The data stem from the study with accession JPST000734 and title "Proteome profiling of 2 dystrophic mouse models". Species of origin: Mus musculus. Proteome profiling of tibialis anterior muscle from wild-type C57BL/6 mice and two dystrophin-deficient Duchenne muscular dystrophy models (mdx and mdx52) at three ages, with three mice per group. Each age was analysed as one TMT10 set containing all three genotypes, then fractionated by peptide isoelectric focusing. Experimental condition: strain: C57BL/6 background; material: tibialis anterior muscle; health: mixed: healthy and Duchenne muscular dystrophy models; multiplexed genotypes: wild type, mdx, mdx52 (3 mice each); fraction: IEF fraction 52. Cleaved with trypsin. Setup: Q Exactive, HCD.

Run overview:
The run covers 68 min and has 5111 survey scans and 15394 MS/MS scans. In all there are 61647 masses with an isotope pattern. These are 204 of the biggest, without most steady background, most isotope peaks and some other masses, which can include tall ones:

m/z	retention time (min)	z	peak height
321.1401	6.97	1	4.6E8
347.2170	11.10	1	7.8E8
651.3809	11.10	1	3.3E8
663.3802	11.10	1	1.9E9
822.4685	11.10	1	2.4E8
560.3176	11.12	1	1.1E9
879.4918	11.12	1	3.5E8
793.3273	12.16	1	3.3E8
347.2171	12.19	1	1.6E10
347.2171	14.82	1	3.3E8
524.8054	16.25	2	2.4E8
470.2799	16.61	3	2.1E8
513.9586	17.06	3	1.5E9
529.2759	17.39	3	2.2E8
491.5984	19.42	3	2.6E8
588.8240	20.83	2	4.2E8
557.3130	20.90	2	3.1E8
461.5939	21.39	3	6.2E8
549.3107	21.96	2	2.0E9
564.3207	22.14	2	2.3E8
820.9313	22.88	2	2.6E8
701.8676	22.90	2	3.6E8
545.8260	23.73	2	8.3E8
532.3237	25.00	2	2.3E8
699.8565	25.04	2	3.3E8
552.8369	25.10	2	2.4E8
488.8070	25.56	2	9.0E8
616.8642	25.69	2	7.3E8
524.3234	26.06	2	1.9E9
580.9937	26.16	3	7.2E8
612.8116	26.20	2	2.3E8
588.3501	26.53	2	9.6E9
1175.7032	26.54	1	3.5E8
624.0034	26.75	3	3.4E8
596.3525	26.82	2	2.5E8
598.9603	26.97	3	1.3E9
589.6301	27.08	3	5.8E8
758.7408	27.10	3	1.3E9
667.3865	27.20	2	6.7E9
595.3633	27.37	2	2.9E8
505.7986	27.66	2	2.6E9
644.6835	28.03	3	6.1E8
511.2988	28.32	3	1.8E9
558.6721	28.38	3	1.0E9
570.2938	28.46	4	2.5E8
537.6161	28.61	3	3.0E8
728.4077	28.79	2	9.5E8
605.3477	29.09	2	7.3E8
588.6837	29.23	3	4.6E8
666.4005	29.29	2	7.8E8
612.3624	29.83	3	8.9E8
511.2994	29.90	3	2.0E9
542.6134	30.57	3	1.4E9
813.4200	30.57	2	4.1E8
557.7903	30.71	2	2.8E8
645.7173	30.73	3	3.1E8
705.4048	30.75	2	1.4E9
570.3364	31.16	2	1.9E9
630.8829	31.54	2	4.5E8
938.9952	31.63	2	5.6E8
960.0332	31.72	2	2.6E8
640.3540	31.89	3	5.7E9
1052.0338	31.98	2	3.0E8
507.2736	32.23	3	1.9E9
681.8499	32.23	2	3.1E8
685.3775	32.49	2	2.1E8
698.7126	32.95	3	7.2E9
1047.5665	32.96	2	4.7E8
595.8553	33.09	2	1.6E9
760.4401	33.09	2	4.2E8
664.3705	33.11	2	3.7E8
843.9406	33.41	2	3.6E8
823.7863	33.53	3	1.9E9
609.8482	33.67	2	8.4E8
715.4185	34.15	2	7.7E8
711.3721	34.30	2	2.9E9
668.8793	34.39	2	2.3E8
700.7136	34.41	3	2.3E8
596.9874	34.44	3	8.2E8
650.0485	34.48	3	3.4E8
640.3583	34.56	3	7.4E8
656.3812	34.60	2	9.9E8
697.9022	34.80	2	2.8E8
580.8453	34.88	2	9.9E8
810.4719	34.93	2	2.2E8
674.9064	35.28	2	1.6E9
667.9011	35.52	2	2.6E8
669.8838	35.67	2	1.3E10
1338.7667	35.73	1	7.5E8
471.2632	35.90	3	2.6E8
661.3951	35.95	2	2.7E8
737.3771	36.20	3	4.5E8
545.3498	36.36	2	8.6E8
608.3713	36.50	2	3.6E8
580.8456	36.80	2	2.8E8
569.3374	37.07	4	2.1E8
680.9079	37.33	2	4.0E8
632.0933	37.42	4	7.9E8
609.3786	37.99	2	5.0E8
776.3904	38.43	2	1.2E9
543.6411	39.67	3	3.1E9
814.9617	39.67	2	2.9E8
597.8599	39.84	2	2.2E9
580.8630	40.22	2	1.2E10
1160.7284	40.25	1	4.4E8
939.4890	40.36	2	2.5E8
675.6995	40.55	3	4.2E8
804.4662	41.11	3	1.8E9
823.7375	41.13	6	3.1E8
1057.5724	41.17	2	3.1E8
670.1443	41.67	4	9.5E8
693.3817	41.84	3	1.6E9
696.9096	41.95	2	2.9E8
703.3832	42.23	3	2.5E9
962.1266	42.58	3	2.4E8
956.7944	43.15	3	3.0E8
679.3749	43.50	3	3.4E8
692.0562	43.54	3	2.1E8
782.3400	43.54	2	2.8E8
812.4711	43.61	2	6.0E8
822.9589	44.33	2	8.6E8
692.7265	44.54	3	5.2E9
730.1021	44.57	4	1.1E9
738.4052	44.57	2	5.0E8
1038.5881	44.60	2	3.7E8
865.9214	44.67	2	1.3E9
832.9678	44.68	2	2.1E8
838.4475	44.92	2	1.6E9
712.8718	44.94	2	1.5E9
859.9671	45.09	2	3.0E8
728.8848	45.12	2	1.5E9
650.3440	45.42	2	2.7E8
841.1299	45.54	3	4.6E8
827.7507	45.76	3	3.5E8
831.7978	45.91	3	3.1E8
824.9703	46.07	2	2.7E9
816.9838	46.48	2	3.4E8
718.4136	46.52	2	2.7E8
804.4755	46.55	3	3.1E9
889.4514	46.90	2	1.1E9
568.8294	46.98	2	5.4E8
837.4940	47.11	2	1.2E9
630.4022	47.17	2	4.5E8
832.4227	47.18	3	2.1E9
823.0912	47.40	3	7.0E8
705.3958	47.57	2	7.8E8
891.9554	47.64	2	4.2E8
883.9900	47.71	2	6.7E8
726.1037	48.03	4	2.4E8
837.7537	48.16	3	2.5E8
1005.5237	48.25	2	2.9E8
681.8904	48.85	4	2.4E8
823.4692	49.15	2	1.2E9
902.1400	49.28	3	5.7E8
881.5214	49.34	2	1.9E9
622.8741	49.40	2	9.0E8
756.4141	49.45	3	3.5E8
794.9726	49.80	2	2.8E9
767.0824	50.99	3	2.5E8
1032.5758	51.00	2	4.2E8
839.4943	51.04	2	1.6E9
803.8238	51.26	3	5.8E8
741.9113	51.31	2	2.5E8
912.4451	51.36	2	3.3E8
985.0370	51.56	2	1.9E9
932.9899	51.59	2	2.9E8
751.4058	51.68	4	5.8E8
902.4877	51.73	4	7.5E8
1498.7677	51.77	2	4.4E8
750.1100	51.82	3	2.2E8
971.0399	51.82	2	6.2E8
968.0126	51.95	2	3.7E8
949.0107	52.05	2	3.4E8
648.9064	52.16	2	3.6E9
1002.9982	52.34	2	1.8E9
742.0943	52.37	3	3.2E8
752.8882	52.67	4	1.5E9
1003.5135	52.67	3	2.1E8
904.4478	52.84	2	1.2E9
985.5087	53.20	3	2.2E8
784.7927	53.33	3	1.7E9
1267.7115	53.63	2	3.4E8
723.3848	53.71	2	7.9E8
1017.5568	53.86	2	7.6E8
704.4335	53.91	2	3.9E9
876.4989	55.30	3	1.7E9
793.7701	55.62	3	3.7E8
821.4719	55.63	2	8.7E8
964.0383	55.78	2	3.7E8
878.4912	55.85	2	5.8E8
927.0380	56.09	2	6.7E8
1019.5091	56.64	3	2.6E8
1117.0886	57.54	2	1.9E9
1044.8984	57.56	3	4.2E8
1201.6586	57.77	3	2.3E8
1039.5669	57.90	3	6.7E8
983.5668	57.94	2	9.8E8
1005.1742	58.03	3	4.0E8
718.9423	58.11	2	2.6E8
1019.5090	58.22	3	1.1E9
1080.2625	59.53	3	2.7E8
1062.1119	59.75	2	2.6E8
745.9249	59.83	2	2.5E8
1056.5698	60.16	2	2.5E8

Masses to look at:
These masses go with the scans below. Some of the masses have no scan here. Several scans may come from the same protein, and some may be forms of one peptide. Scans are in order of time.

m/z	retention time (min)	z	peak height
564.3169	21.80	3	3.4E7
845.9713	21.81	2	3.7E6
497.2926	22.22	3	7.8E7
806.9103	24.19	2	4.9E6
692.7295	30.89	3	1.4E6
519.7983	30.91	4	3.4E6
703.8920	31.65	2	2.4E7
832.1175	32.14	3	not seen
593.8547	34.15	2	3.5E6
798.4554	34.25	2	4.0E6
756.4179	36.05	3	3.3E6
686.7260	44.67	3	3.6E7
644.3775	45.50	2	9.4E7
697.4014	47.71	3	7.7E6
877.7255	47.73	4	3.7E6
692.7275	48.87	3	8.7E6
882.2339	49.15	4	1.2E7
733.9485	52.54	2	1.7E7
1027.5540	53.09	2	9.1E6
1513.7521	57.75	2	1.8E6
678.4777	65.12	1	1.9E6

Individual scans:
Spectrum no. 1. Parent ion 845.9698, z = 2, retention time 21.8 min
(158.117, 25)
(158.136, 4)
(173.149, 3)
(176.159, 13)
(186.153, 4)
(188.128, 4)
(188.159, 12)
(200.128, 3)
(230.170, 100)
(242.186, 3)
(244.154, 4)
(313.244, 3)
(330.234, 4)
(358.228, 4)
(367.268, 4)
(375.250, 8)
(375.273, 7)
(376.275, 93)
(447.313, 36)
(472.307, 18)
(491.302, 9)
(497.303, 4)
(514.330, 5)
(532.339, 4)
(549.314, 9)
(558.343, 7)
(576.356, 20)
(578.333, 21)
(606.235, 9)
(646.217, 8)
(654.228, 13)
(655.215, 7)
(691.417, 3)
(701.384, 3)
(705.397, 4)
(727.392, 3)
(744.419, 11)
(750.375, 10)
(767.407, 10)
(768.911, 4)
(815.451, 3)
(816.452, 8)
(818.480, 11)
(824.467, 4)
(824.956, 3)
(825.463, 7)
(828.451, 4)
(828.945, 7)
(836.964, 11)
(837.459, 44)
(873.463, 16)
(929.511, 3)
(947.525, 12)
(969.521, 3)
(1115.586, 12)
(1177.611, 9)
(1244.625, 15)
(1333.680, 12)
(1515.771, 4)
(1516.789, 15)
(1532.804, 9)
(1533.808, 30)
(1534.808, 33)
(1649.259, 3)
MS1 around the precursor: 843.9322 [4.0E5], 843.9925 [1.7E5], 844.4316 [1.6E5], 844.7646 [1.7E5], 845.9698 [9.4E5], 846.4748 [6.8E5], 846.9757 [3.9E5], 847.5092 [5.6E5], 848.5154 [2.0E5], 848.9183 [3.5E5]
First choice: (+229.16)-QRTEELEEAK(+229.16)
Reliability: confident
Ions assigned: 230.170 [intact tag], 376.275 [y1+], 837.459 [p-NH3++], 447.313 [y2+], 576.356 [y3+], 873.463 [b5+], 1244.625 [b8+], 1115.586 [b7+], 947.525 [y6+], 818.480 [y5+], 836.964 [p-H2O++], 744.419 [b4+], 1177.611 [y8+], 558.343 [y3-H2O+], 514.330 [b2+], 497.303 [b2-NH3+], 705.397 [y4+], 330.234 [a1+], 358.228 [b1+], 929.511 [y6-H2O+], 969.521 [b6-NH3+], 727.392 [b4-NH3+]

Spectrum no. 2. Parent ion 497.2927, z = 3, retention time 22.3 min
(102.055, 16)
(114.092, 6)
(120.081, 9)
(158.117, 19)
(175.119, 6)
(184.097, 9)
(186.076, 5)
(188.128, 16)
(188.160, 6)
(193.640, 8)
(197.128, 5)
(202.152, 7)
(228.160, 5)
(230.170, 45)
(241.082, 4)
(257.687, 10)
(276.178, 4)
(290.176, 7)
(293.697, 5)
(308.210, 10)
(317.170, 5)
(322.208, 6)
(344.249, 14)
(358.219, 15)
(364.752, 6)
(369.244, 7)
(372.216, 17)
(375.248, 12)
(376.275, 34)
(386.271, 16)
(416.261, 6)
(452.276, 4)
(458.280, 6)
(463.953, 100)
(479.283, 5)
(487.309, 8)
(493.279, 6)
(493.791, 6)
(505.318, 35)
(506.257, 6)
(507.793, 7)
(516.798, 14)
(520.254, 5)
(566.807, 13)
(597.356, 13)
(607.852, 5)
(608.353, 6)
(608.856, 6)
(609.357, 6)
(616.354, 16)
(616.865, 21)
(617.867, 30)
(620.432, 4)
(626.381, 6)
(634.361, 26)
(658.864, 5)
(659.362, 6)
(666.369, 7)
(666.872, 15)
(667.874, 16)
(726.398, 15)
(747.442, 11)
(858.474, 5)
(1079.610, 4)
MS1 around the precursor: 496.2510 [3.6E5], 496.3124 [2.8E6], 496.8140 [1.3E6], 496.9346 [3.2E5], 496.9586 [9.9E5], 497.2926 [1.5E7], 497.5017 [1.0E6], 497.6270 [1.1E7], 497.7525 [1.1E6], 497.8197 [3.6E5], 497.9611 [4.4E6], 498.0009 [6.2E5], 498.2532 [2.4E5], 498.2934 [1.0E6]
First choice: (+229.16)-RK(+100.02)ELEEK(+229.16)
Reliability: probable
Ions assigned: 230.170 [intact tag], 505.318 [y2+], 376.275 [y1+], 634.361 [y3+], 372.216 [b3++], 102.055 [imm(E)], 616.354 [y3-H2O+], 386.271 [b1+], 726.398 [b3-NH3+], 597.356 [b2-NH3+], 747.442 [y4+], 487.309 [y2-H2O+], 193.640 [b1++], 493.279 [b5++], 858.474 [y5-H2O+]

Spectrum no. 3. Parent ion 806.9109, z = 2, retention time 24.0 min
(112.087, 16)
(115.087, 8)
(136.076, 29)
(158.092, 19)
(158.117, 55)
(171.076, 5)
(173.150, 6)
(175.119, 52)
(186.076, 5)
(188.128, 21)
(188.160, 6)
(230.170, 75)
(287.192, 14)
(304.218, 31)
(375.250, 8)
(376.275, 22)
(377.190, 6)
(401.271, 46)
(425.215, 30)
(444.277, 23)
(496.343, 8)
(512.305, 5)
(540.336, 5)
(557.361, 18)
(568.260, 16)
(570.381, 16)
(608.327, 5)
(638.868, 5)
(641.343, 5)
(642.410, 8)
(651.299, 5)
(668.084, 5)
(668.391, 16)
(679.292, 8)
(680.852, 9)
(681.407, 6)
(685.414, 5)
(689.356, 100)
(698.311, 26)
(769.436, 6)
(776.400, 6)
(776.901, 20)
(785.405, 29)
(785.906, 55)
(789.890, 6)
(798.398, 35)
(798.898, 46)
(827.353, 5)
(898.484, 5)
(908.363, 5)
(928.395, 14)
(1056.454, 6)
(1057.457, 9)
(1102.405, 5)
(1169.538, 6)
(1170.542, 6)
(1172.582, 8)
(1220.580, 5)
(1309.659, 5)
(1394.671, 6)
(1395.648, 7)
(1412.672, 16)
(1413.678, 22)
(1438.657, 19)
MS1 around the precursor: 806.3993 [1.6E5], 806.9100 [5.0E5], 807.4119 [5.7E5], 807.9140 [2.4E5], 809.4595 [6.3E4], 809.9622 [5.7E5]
First choice: (+229.16)-GR(+0.98)LQTESGEYSR
Reliability: probable
Ions assigned: 230.170 [intact tag], 175.119 [y1+], 798.898 [p-NH3++ 13C], 798.398 [p-NH3++], 425.215 [y3+], 136.076 [imm(Y)], 698.311 [y6+], 444.277 [b2+], 158.092 [y1-NH3+], 557.361 [b3+], 112.087 [imm(R-NH3)], 668.391 [b4-NH3+], 928.395 [y8+], 287.192 [b1+], 1056.454 [y9+], 769.436 [b5-NH3+], 1170.542 [y10+ 13C], 1169.538 [y10+], 827.353 [y7+], 685.414 [b4+], 898.484 [b6-NH3+], 540.336 [b3-NH3+]

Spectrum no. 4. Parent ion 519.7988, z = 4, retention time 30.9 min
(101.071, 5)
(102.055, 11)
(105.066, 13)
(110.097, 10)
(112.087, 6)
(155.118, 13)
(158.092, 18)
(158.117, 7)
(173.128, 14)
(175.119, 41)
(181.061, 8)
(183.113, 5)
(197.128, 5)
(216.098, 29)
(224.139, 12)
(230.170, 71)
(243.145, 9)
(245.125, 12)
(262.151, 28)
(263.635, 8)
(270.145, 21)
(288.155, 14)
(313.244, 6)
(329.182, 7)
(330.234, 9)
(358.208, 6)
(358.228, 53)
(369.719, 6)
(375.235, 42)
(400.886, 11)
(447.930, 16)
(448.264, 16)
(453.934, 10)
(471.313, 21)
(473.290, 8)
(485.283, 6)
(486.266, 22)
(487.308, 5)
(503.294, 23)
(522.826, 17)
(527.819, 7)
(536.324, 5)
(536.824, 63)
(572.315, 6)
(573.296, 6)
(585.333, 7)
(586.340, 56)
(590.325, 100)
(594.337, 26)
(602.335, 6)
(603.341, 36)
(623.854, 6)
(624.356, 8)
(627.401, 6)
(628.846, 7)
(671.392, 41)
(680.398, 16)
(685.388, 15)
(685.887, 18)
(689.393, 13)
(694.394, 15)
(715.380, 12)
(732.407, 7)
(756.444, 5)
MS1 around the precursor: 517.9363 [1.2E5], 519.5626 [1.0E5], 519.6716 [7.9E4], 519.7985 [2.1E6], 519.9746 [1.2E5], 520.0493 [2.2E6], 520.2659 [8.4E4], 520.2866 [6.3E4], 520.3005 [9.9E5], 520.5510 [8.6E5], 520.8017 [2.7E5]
First choice: (+229.16)-QLDEK(+229.16)DSLVSQLSR
Reliability: confident
Ions assigned: 590.325 [y5+], 230.170 [intact tag], 536.824 [b5++], 586.340 [b3+], 358.228 [b1+], 375.235 [y3+], 175.119 [y1+], 216.098 [int. SQ], 262.151 [y2+], 594.337 [b6++], 503.294 [y4+], 486.266 [y4-NH3+], 471.313 [b2+], 685.887 [b8-NH3++], 158.092 [y1-NH3+], 685.388 [b8-H2O++], 694.394 [b8++], 689.393 [y6+], 715.380 [b4+], 245.125 [y2-NH3+], 102.055 [imm(E)], 330.234 [a1+], 243.145 [y4-H2O++], 473.290 [int. K(+229.16)D], 329.182 [int. SQL], 585.333 [b6-H2O++], 527.819 [b5-H2O++], 628.846 [b7-H2O++], 573.296 [y5-NH3+], 572.315 [y5-H2O+], 112.087 [imm(R-NH3)], 602.335 [int. DEK(+229.16)], 358.208 [y3-NH3+], 485.283 [y4-H2O+], 101.071 [imm(Q)], 487.308 [int. EK(+229.16)]

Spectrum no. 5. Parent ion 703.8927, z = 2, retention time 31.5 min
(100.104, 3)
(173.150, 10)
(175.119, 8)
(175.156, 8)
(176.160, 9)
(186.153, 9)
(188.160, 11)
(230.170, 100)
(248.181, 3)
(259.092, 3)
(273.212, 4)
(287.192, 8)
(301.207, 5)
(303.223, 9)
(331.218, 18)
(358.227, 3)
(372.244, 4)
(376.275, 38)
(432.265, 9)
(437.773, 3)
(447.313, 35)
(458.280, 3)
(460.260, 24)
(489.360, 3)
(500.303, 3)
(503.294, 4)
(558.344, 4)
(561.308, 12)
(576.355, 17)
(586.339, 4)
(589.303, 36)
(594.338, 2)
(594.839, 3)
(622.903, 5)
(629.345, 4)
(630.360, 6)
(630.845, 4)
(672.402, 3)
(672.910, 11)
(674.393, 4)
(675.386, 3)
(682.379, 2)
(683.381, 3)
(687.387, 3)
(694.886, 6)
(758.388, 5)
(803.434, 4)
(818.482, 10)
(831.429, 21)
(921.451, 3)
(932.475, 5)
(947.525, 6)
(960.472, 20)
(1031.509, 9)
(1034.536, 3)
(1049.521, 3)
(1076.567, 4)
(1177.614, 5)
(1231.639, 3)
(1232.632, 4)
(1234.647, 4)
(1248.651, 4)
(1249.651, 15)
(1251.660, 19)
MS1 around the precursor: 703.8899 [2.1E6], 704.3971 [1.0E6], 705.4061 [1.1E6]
Relative to scan 1, this peptide measures about 284.15 Da lighter. Recurring here: that scan's y1+, y2+, y3+, y5+ and y6+. Moved by the same mass: that scan's b4+ to 460.260 (b2+ here), b5+ to 589.303 (b3+ here), b7+ to 831.429 (b5+ here), b8+ to 960.472 (b6+ here).
First choice: (+229.16)-TEELEEAK(+229.16)
Reliability: confident
Ions assigned: 230.170 [intact tag], 376.275 [y1+], 589.303 [b3+], 447.313 [y2+], 460.260 [b2+], 831.429 [b5+], 960.472 [b6+], 331.218 [b1+], 576.355 [y3+], 561.308 [a3+], 818.482 [y5+], 432.265 [a2+], 303.223 [a1+], 1031.509 [b7+], 694.886 [p-H2O++], 947.525 [y6+], 932.475 [a6+], 803.434 [a5+], 1076.567 [y7+], 558.344 [y3-H2O+], 687.387 [y4-H2O+], 259.092 [int. EE]

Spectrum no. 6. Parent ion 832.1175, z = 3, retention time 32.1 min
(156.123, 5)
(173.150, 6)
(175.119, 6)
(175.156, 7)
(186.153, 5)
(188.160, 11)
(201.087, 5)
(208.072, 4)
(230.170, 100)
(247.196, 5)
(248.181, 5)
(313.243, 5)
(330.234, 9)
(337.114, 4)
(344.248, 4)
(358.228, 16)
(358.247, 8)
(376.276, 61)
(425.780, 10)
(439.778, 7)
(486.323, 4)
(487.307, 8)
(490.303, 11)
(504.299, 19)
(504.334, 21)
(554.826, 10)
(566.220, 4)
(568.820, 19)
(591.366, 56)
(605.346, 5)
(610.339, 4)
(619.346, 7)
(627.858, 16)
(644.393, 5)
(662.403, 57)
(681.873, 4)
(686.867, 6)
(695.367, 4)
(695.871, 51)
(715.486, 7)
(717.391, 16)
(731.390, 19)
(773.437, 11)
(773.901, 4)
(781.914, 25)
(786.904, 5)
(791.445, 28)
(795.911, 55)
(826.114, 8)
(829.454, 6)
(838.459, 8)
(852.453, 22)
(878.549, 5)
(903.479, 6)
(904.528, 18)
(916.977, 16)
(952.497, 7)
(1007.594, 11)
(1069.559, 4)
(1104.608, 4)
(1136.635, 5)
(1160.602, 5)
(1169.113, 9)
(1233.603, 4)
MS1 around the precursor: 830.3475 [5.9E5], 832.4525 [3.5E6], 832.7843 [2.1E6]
First choice: (+229.16)-QK(+229.16)YEETH(+15.99)AELEASQK(+229.16)
Reliability: probable
Ions assigned: 230.170 [intact tag], 376.276 [y1+], 662.403 [y4+], 591.366 [y3+], 795.911 [b9++], 695.871 [b7++], 791.445 [y5+], 852.453 [b10++], 504.334 [y2+], 731.390 [b8++], 568.820 [b5++], 504.299 [b4++], 904.528 [y6+], 916.977 [b11++], 358.228 [b1+], 1007.594 [b4+], 773.437 [y5-H2O+], 330.234 [a1+], 487.307 [y2-NH3+], 358.247 [b2++], 826.114 [p-H2O+++], 619.346 [b6++], 715.486 [b2+], 952.497 [b12++], 439.778 [b3++], 686.867 [b7-H2O++], 786.904 [b9-H2O++], 201.087 [int. AE], 878.549 [b3+], 1136.635 [b5+], 644.393 [y4-H2O+], 610.339 [b6-H2O++], 486.323 [y2-H2O+], 1104.608 [y8+]

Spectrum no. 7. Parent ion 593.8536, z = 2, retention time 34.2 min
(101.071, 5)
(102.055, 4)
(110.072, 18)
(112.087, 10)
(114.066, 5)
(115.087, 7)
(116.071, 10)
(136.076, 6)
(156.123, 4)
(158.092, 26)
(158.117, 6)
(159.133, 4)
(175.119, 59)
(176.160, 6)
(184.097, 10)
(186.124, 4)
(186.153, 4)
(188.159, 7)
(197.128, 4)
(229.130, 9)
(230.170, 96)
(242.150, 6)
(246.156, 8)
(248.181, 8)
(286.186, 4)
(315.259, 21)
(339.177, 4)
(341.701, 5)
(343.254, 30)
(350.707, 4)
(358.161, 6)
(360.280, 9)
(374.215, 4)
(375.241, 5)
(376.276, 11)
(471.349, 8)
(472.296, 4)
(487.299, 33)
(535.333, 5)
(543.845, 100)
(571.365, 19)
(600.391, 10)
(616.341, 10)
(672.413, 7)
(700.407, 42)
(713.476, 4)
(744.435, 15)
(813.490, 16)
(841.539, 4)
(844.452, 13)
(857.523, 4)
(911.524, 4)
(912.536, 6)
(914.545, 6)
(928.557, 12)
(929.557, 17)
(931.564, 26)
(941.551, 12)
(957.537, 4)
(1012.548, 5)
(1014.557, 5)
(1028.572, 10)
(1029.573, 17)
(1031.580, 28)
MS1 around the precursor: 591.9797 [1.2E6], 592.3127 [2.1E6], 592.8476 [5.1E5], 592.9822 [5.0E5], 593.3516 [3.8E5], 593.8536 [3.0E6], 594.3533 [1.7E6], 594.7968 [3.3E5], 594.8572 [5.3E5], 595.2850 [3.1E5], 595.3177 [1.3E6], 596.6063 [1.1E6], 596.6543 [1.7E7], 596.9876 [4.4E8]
First choice: (+229.16)-IK(+100.02)ELQAR
Reliability: possible
Other candidates: (+229.16)-LK(+100.02)ELQAR (possible)
Ions assigned (best match): 230.170 [intact tag], 175.119 [y1+], 700.407 [b3+], 487.299 [y4+], 343.254 [b1+], 158.092 [y1-NH3+], 315.259 [a1+], 571.365 [b2+], 813.490 [b4+], 844.452 [y6+], 941.551 [b5+], 112.087 [imm(R-NH3)], 616.341 [y5+], 229.130 [y2-NH3+], 246.156 [y2+], 672.413 [a3+], 101.071 [imm(Q)], 102.055 [imm(E)], 374.215 [y3+]

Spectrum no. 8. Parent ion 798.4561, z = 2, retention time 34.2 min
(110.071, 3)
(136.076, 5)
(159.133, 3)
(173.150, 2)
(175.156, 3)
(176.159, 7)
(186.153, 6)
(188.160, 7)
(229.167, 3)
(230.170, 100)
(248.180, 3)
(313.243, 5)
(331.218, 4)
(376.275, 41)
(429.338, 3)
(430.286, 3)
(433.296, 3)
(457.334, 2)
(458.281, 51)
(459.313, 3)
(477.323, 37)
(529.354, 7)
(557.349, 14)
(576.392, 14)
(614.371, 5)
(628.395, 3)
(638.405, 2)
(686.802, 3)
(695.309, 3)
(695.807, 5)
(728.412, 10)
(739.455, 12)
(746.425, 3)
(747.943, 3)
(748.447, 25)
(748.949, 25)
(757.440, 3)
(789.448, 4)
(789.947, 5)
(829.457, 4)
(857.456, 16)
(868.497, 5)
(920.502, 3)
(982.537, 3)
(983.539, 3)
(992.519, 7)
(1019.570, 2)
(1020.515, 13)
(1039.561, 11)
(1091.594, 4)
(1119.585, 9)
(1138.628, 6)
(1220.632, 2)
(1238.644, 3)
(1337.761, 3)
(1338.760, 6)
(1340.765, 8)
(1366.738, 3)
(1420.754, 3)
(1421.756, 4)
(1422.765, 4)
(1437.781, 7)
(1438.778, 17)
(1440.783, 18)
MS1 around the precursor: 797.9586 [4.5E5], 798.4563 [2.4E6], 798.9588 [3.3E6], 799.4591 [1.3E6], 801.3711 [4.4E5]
First choice: (+229.16)-K(+100.02)VGNEYVTK(+229.16)
Reliability: probable
Ions assigned: 230.170 [intact tag], 458.281 [b1+], 376.275 [y1+], 477.323 [y2+], 857.456 [b5+], 576.392 [y3+], 557.349 [b2+], 1020.515 [b6+], 739.455 [y4+], 1039.561 [y7+], 728.412 [b4+], 1119.585 [b7+], 992.519 [a6+], 529.354 [a2+], 1138.628 [y8+], 789.947 [p-NH3++], 614.371 [b3+], 868.497 [y5+], 136.076 [imm(Y)], 829.457 [a5+], 789.448 [p-H2O++], 1091.594 [a7+], 459.313 [y2-H2O+], 430.286 [a1+], 983.539 [y6+ 13C], 982.537 [y6+], 1220.632 [b8+]

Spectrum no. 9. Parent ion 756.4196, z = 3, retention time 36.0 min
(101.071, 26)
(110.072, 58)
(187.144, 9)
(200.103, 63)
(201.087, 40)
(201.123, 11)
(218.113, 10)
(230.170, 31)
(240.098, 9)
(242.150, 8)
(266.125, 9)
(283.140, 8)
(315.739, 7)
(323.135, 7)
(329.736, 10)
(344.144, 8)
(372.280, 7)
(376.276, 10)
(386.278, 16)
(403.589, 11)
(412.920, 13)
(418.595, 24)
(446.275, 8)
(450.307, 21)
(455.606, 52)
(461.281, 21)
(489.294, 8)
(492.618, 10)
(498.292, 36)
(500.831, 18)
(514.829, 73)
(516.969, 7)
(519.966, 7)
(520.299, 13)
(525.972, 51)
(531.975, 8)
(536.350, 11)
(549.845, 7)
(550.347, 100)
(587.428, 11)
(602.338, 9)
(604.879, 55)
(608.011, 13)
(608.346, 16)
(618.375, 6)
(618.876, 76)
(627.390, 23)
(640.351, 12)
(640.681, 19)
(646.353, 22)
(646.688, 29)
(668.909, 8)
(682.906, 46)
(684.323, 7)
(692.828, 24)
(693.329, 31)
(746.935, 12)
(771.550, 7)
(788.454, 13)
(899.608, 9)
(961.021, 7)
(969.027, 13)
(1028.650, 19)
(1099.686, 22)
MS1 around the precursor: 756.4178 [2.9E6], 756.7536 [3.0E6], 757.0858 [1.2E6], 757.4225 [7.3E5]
First choice: (+229.16)-K(+229.16)ALQEAHQQTLDDLQA
Reliability: confident
Ions assigned: 550.347 [b6++], 618.876 [b7++], 514.829 [b5++], 200.103 [y2-H2O+], 110.072 [imm(H)], 682.906 [b8++], 201.087 [y2-NH3+], 230.170 [intact tag], 101.071 [imm(Q)], 1099.686 [b6+], 450.307 [b4++], 1028.650 [b5+], 386.278 [b3++], 969.027 [b13++], 788.454 [b10-H2O++], 746.935 [b9++], 587.428 [b1+], 329.736 [b2++], 218.113 [y2+], 266.125 [int. HQ], 899.608 [b4+], 242.150 [int. LQ], 344.144 [int. LDD], 771.550 [b3+]

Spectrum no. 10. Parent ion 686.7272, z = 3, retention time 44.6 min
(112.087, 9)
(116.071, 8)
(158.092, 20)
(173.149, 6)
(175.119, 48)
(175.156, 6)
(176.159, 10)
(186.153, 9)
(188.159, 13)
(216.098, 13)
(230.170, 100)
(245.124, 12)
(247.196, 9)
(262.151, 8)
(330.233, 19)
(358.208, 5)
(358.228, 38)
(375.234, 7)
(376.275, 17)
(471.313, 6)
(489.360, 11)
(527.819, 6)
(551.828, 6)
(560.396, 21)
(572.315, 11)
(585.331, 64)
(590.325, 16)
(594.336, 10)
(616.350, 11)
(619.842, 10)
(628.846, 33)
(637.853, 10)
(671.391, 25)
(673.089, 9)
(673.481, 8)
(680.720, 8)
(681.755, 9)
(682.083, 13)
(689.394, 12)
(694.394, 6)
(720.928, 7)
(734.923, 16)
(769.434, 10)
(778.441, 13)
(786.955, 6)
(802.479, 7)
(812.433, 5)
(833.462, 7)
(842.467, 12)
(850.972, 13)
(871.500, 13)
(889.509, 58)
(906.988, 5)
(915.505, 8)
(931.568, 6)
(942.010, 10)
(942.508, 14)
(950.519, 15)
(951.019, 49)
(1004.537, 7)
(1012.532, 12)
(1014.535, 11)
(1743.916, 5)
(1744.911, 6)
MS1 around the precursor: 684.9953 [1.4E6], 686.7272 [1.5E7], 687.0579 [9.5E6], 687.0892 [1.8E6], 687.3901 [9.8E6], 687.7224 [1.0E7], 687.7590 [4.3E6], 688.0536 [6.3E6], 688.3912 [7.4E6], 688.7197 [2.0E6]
Against scan 4, the neutral mass is about 18.01 Da lighter. Recurring here: that scan's b1+, b2+, y1+, y2+, y3+, y5+ and y6+. Shifted by that mass, divided by the ion's charge: scan 4's b5++ to 527.819, b6++ to 585.331.
First choice: (+229.16)-QLD(-18.01)EK(+229.16)DSLVSQLSR
Reliability: likely
Other candidates: (+229.16)-QLDE(-18.01)K(+229.16)DSLVSQLSR (unlikely)
Ions assigned (best match): 230.170 [intact tag], 585.331 [b6++], 889.509 [y8+], 175.119 [y1+], 358.228 [b1+], 628.846 [b7++], 158.092 [y1-NH3+], 330.233 [a1+], 734.923 [b9++], 590.325 [y5+], 871.500 [y8-H2O+], 216.098 [int. SQ], 850.972 [y13++], 778.441 [b10++], 245.124 [y2-NH3+], 689.394 [y6+], 842.467 [b11++], 572.315 [y5-H2O+], 619.842 [b7-H2O++], 769.434 [b10-H2O++], 112.087 [imm(R-NH3)], 262.151 [y2+], 680.720 [p-H2O+++], 833.462 [b11-H2O++], 802.479 [y7+], 1004.537 [y9+], 375.234 [y3+], 471.313 [b2+], 527.819 [b5++], 358.208 [y3-NH3+]

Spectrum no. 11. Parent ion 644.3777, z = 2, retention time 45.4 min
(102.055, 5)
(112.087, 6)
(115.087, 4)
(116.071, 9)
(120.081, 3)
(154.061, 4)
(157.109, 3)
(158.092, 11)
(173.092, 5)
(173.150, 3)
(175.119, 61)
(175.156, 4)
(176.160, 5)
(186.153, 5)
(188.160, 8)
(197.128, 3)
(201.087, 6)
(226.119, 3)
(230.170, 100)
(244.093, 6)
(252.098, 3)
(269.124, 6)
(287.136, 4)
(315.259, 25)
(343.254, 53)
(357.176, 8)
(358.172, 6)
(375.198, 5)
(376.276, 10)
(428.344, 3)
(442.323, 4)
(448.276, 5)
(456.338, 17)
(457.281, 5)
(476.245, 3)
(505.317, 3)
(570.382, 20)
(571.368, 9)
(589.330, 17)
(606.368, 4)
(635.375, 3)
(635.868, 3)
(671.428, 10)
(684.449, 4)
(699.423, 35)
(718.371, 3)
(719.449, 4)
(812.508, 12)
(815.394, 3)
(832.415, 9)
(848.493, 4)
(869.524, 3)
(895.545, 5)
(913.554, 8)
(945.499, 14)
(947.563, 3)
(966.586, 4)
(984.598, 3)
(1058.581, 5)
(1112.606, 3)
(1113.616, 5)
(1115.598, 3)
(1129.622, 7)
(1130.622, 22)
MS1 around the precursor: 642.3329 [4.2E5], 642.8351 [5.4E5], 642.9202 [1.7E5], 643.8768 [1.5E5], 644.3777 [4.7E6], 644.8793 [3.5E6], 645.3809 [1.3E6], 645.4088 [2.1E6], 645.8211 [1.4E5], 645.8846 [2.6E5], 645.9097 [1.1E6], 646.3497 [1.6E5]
First choice: (+229.16)-LINELTAQ(+0.98)R
Reliability: confident
Ions assigned: 230.170 [intact tag], 175.119 [y1+], 343.254 [b1+], 699.423 [b4+], 315.259 [a1+], 570.382 [b3+], 456.338 [b2+], 589.330 [y5+], 945.499 [y8+], 812.508 [b5+], 158.092 [y1-NH3+], 671.428 [a4+], 832.415 [y7+], 357.176 [int. INE], 913.554 [b6+], 201.087 [int. AQ(+0.98)], 112.087 [imm(R-NH3)], 244.093 [int. NE], 358.172 [y3-NH3+], 102.055 [imm(E)], 375.198 [y3+], 173.092 [int. TA], 895.545 [b6-H2O+], 287.136 [y2-NH3+], 966.586 [b7-H2O+], 428.344 [a2+], 815.394 [y7-NH3+], 476.245 [y4+], 635.375 [p-H2O++], 157.109 [y1-H2O+], 984.598 [b7+], 635.868 [p-NH3++], 718.371 [y6+]

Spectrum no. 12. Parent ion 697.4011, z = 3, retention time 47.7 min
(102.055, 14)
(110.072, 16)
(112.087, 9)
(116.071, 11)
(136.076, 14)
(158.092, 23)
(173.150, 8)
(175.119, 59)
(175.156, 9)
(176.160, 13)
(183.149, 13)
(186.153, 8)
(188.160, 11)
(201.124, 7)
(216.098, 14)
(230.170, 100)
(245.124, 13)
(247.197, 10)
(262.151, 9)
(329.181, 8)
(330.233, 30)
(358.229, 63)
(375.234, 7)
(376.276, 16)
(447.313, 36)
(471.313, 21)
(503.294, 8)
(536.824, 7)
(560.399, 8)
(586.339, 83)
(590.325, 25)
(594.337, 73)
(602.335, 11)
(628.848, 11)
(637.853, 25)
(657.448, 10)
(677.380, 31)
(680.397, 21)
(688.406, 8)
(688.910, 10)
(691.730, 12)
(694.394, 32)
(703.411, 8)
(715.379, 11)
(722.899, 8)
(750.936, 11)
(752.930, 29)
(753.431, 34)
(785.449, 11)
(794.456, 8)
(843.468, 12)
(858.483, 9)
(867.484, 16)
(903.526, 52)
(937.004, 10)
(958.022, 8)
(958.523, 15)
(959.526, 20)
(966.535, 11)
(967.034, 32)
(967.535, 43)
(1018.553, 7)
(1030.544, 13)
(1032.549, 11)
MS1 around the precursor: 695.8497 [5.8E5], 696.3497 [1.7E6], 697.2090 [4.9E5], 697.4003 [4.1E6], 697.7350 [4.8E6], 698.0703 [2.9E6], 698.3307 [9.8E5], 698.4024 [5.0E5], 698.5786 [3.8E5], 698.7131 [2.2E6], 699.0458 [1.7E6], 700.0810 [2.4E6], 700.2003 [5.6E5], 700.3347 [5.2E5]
First choice: not identified

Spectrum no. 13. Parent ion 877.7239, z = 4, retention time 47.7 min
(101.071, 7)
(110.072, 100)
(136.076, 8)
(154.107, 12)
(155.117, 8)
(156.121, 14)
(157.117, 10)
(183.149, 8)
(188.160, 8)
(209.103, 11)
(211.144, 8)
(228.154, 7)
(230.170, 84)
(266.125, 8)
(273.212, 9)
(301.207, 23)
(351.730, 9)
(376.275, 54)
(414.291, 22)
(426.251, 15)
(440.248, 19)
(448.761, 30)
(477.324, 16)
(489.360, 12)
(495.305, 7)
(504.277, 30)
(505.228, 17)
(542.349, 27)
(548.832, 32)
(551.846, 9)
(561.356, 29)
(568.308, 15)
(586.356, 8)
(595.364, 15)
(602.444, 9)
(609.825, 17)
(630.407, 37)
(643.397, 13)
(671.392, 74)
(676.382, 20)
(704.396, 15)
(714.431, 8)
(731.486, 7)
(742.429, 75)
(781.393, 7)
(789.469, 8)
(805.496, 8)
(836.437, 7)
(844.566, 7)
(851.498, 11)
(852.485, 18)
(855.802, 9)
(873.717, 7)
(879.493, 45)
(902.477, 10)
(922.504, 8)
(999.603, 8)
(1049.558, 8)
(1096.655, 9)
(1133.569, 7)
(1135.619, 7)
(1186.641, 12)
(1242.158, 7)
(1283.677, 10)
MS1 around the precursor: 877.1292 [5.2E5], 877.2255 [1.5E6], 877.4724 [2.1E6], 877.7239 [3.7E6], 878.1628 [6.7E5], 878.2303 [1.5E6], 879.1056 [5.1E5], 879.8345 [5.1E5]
First choice: (+229.16)-ALQEAHQQT(-18.01)LDDLQAEEDK(+229.16)VNTLTK(+229.16)
Reliability: possible
Other candidates: (+229.16)-ALQEAHQQTLDD(-18.01)LQAEEDK(+229.16)VNTLTK(+229.16) (unlikely); (+229.16)-ALQEAHQQTLD(-18.01)DLQAEEDK(+229.16)VNTLTK(+229.16) (unlikely)
Ions assigned (best match): 110.072 [imm(H)], 230.170 [intact tag], 742.429 [b5+], 671.392 [b4+], 376.275 [y1+], 879.493 [b6+], 504.277 [b7++], 542.349 [b3+], 301.207 [b1+], 414.291 [b2+], 440.248 [b6++], 609.825 [b9++], 477.324 [y2+], 568.308 [b8++], 643.397 [a4+], 851.498 [a6+], 209.103 [int. AH], 273.212 [a1+], 266.125 [int. HQ], 714.431 [a5+], 805.496 [y5+], 101.071 [imm(Q)], 781.393 [b12++]

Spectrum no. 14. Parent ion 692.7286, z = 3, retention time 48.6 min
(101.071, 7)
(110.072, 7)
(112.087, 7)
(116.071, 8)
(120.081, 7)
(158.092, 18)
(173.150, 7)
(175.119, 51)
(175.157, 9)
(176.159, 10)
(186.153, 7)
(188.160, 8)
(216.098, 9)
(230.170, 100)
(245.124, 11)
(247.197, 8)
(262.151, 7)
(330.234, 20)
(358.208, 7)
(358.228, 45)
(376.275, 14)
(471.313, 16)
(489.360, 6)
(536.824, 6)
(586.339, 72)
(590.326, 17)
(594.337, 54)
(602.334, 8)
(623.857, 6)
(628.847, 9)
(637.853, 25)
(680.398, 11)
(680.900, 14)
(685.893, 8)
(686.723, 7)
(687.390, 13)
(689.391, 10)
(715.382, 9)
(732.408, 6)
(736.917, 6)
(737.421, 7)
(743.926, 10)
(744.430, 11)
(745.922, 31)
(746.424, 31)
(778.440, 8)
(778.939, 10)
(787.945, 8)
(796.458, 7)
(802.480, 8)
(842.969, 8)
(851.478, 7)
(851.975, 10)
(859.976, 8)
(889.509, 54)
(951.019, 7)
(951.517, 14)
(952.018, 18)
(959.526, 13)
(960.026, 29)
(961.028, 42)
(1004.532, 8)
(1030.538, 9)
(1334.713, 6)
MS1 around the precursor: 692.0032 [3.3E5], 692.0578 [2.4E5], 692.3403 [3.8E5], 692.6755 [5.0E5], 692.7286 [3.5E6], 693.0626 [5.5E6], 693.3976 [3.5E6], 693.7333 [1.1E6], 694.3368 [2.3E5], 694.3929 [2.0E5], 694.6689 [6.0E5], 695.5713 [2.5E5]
Same neutral mass as scan 4, in a different charge state, but 18 min later. The peaks in common include that scan's b3+, b4+, b5++, b6++, y1+, y2+, y5+ and y6+.
First choice: (+229.16)-QLDEK(+229.16)DSLVSQLSR
Reliability: confident
Ions assigned: 230.170 [intact tag], 586.339 [b3+], 889.509 [y8+], 594.337 [b6++], 175.119 [y1+], 358.228 [b1+], 746.424 [y11++ 13C], 745.922 [y11++], 637.853 [b7++], 330.234 [a1+], 158.092 [y1-NH3+], 590.326 [y5+], 471.313 [b2+], 687.390 [a4+], 744.430 [b9++ 13C], 245.124 [y2-NH3+], 743.926 [b9++], 689.391 [y6+], 778.939 [b10-NH3++], 851.975 [b11++ 13C], 628.847 [b7-H2O++], 715.382 [b4+], 216.098 [int. SQ], 859.976 [y13++], 802.480 [y7+], 1004.532 [y9+], 602.334 [int. DEK(+229.16)], 842.969 [b11-NH3++], 778.440 [b10-H2O++], 358.208 [y3-NH3+], 112.087 [imm(R-NH3)], 737.421 [y11-H2O++ 13C], 686.723 [p-H2O+++], 101.071 [imm(Q)], 851.478 [b11++], 262.151 [y2+], 736.917 [y11-H2O++], 536.824 [b5++]

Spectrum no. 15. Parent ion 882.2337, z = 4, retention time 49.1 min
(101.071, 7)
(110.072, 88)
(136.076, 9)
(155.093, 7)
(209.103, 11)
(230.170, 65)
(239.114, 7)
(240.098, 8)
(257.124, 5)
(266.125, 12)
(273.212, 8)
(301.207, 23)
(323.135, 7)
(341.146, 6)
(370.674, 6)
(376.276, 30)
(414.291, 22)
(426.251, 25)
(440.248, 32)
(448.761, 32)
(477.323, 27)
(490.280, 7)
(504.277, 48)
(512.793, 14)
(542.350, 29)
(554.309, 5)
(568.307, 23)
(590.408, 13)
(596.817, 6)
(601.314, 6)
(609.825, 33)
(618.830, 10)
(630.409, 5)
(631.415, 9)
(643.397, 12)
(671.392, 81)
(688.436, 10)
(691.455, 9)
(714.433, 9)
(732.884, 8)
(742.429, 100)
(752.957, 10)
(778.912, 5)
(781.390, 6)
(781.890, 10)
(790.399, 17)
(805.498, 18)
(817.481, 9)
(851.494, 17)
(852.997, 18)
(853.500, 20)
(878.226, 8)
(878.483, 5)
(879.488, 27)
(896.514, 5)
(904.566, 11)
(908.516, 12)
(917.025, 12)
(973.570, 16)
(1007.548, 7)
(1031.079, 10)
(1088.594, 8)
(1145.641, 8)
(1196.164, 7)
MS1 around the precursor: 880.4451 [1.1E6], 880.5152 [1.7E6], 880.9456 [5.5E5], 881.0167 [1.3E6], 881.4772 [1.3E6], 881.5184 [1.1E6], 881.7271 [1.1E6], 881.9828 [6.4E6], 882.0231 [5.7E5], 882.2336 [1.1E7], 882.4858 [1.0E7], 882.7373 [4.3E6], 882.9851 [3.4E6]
First choice: (+229.16)-ALQEAHQQTLDDLQAEEDK(+229.16)VNTLTK(+229.16)
Reliability: confident
Ions assigned: 742.429 [b5+], 110.072 [imm(H)], 671.392 [b4+], 230.170 [intact tag], 504.277 [b7++], 609.825 [b9-H2O++], 440.248 [b6++], 376.276 [y1+], 542.350 [b3+], 879.488 [b6+], 477.323 [y2+], 568.307 [b8++], 301.207 [b1+], 414.291 [b2+], 805.498 [y5+], 790.399 [b12++], 851.494 [a6+], 590.408 [y3+], 643.397 [a4+], 908.516 [y12-H2O++], 266.125 [int. HQ], 209.103 [int. AH], 904.566 [y6+], 618.830 [b9++], 781.890 [b12-NH3++], 631.415 [y7++], 691.455 [y4+], 714.433 [a5+], 273.212 [a1+], 732.884 [b11++], 1007.548 [b7+], 1196.164 [y17++], 101.071 [imm(Q)], 781.390 [b12-H2O++], 778.912 [y23++++], 257.124 [int. QQ]

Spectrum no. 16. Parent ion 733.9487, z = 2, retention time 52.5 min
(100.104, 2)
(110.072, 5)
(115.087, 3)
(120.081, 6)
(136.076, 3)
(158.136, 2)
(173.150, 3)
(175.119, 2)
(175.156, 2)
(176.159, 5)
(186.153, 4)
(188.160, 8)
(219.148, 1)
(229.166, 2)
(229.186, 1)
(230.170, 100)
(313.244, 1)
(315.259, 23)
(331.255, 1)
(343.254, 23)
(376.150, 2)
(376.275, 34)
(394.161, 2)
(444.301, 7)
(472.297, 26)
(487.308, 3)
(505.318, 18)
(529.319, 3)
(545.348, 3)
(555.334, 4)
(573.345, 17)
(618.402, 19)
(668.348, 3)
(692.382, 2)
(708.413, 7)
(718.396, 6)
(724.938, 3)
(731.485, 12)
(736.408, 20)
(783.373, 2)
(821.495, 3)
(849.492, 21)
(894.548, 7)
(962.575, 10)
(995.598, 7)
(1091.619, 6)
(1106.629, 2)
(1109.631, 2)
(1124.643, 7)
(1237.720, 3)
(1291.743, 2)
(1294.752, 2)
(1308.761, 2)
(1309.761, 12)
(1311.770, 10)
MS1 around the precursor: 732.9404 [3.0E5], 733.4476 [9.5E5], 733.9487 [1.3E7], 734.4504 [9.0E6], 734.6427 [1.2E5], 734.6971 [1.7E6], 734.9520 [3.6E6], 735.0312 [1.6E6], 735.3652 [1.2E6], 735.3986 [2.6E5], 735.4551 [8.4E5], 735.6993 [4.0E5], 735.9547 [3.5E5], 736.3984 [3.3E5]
First choice: (+229.16)-IETYLLEK(+229.16)
Reliability: confident
Ions assigned: 230.170 [intact tag], 376.275 [y1+], 472.297 [b2+], 315.259 [a1+], 343.254 [b1+], 849.492 [b5+], 736.408 [b4+], 618.402 [y3+], 505.318 [y2+], 573.345 [b3+], 731.485 [y4+], 962.575 [b6+], 995.598 [y6+], 708.413 [a4+], 894.548 [y5+], 1124.643 [y7+], 444.301 [a2+], 1091.619 [b7+], 718.396 [b4-H2O+], 555.334 [b3-H2O+], 136.076 [imm(Y)], 545.348 [a3+], 487.308 [y2-H2O+], 821.495 [a5+], 724.938 [p-H2O++], 1106.629 [y7-H2O+], 376.150 [int. ETY-H2O], 394.161 [int. ETY]

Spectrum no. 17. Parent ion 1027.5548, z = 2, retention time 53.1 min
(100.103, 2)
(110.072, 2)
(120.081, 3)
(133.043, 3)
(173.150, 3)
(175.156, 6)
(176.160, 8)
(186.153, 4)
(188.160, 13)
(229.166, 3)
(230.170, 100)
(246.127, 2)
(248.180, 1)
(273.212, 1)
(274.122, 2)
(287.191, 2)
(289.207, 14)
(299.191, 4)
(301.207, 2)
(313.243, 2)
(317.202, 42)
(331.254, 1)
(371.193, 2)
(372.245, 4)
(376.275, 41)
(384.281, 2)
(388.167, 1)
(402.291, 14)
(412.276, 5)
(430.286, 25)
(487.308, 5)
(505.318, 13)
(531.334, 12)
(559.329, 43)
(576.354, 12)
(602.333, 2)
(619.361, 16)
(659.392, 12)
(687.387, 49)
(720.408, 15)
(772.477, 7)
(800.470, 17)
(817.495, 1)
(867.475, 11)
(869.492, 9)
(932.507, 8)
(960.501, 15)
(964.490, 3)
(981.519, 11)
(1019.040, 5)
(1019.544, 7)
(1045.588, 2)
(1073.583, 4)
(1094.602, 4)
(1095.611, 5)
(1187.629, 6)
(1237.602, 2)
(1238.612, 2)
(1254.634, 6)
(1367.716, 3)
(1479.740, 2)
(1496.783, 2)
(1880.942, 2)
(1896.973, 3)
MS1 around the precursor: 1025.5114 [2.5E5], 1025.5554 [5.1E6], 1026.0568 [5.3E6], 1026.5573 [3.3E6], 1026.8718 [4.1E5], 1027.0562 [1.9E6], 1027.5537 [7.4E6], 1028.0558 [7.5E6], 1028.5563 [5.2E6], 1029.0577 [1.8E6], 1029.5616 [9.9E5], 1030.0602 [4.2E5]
First choice: (+229.16)-SLEQLC(+57.02)INFTNEK(+229.16)
Reliability: confident
Ions assigned: 230.170 [intact tag], 687.387 [b4+], 559.329 [b3+], 317.202 [b1+], 376.275 [y1+], 430.286 [b2+], 800.470 [b5+], 619.361 [y3+], 960.501 [b6+], 720.408 [y4+], 289.207 [a1+], 402.291 [a2+], 505.318 [y2+], 531.334 [a3+], 659.392 [a4+], 867.475 [y5+], 981.519 [y6+], 932.507 [a6+], 1019.544 [p-NH3++ 13C], 772.477 [a5+], 1254.634 [y8+], 1187.629 [b8+], 487.308 [y2-H2O+], 412.276 [b2-H2O+], 1019.040 [p-NH3++], 1095.611 [y7+ 13C], 1094.602 [y7+], 1073.583 [b7+], 120.081 [imm(F)], 964.490 [y6-NH3+], 1367.716 [y9+], 133.043 [imm(C(cam))], 246.127 [int. LC(+57.02)-CO], 274.122 [int. LC(+57.02)], 602.333 [y3-NH3+], 1045.588 [a7+], 1238.612 [y8-NH3+ 13C], 1237.602 [y8-NH3+], 371.193 [int. LEQ], 388.167 [int. C(+57.02)IN]

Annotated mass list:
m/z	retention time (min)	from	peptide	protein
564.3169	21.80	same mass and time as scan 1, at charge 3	(+229.16)-QRTEELEEAK(+229.16)	Myh1 (or a close relative)
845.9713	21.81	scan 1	(+229.16)-QRTEELEEAK(+229.16)	Myh1 (or a close relative)
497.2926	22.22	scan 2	(+229.16)-RK(+100.02)ELEEK(+229.16)	Myh1 (or a close relative)
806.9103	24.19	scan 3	(+229.16)-GR(+0.98)LQTESGEYSR	Myh1
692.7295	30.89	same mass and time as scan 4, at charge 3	(+229.16)-QLDEK(+229.16)DSLVSQLSR	Myh1
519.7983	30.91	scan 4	(+229.16)-QLDEK(+229.16)DSLVSQLSR	Myh1
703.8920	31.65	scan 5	(+229.16)-TEELEEAK(+229.16)	Myh1 (or a close relative)
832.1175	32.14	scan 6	(+229.16)-QK(+229.16)YEETH(+15.99)AELEASQK(+229.16)	Myh1 (or a close relative)
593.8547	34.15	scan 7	(+229.16)-IK(+100.02)ELQAR (I or L uncertain)	Myh1 (or a close relative)
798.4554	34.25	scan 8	(+229.16)-K(+100.02)VGNEYVTK(+229.16)	Myh1 (or a close relative)
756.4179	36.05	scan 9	(+229.16)-K(+229.16)ALQEAHQQTLDDLQA	Myh1 (or a close relative)
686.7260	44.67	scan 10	(+229.16)-QLD(-18.01)EK(+229.16)DSLVSQLSR (site uncertain)	Myh1
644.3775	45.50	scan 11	(+229.16)-LINELTAQ(+0.98)R	Myh1 (or a close relative)
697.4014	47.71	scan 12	unknown	-
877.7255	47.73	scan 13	(+229.16)-ALQEAHQQT(-18.01)LDDLQAEEDK(+229.16)VNTLTK(+229.16) (site uncertain)	Myh1 (or a close relative)
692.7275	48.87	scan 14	(+229.16)-QLDEK(+229.16)DSLVSQLSR	Myh1
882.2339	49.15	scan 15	(+229.16)-ALQEAHQQTLDDLQAEEDK(+229.16)VNTLTK(+229.16)	Myh1 (or a close relative)
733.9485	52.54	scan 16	(+229.16)-IETYLLEK(+229.16)	Myh1 (or a close relative)
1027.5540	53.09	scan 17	(+229.16)-SLEQLC(+57.02)INFTNEK(+229.16)	Myh1 (or a close relative)
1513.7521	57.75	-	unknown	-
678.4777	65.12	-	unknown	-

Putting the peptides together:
- Scans 1, 2, 3, 4, 5, 6, 7, 8, 9, 10, 11, 13, 14, 15, 16 and 17: 13 peptides of Myosin-1 (Myh1, Q5SX40). These scans cover residues 266-273, 408-416, 475-487, 877-883, 1004-1029, 1115-1121, 1276-1310, 1388-1397 and 1465-1479 of its 1942 residues. 11 of the peptides could also come from a close relative.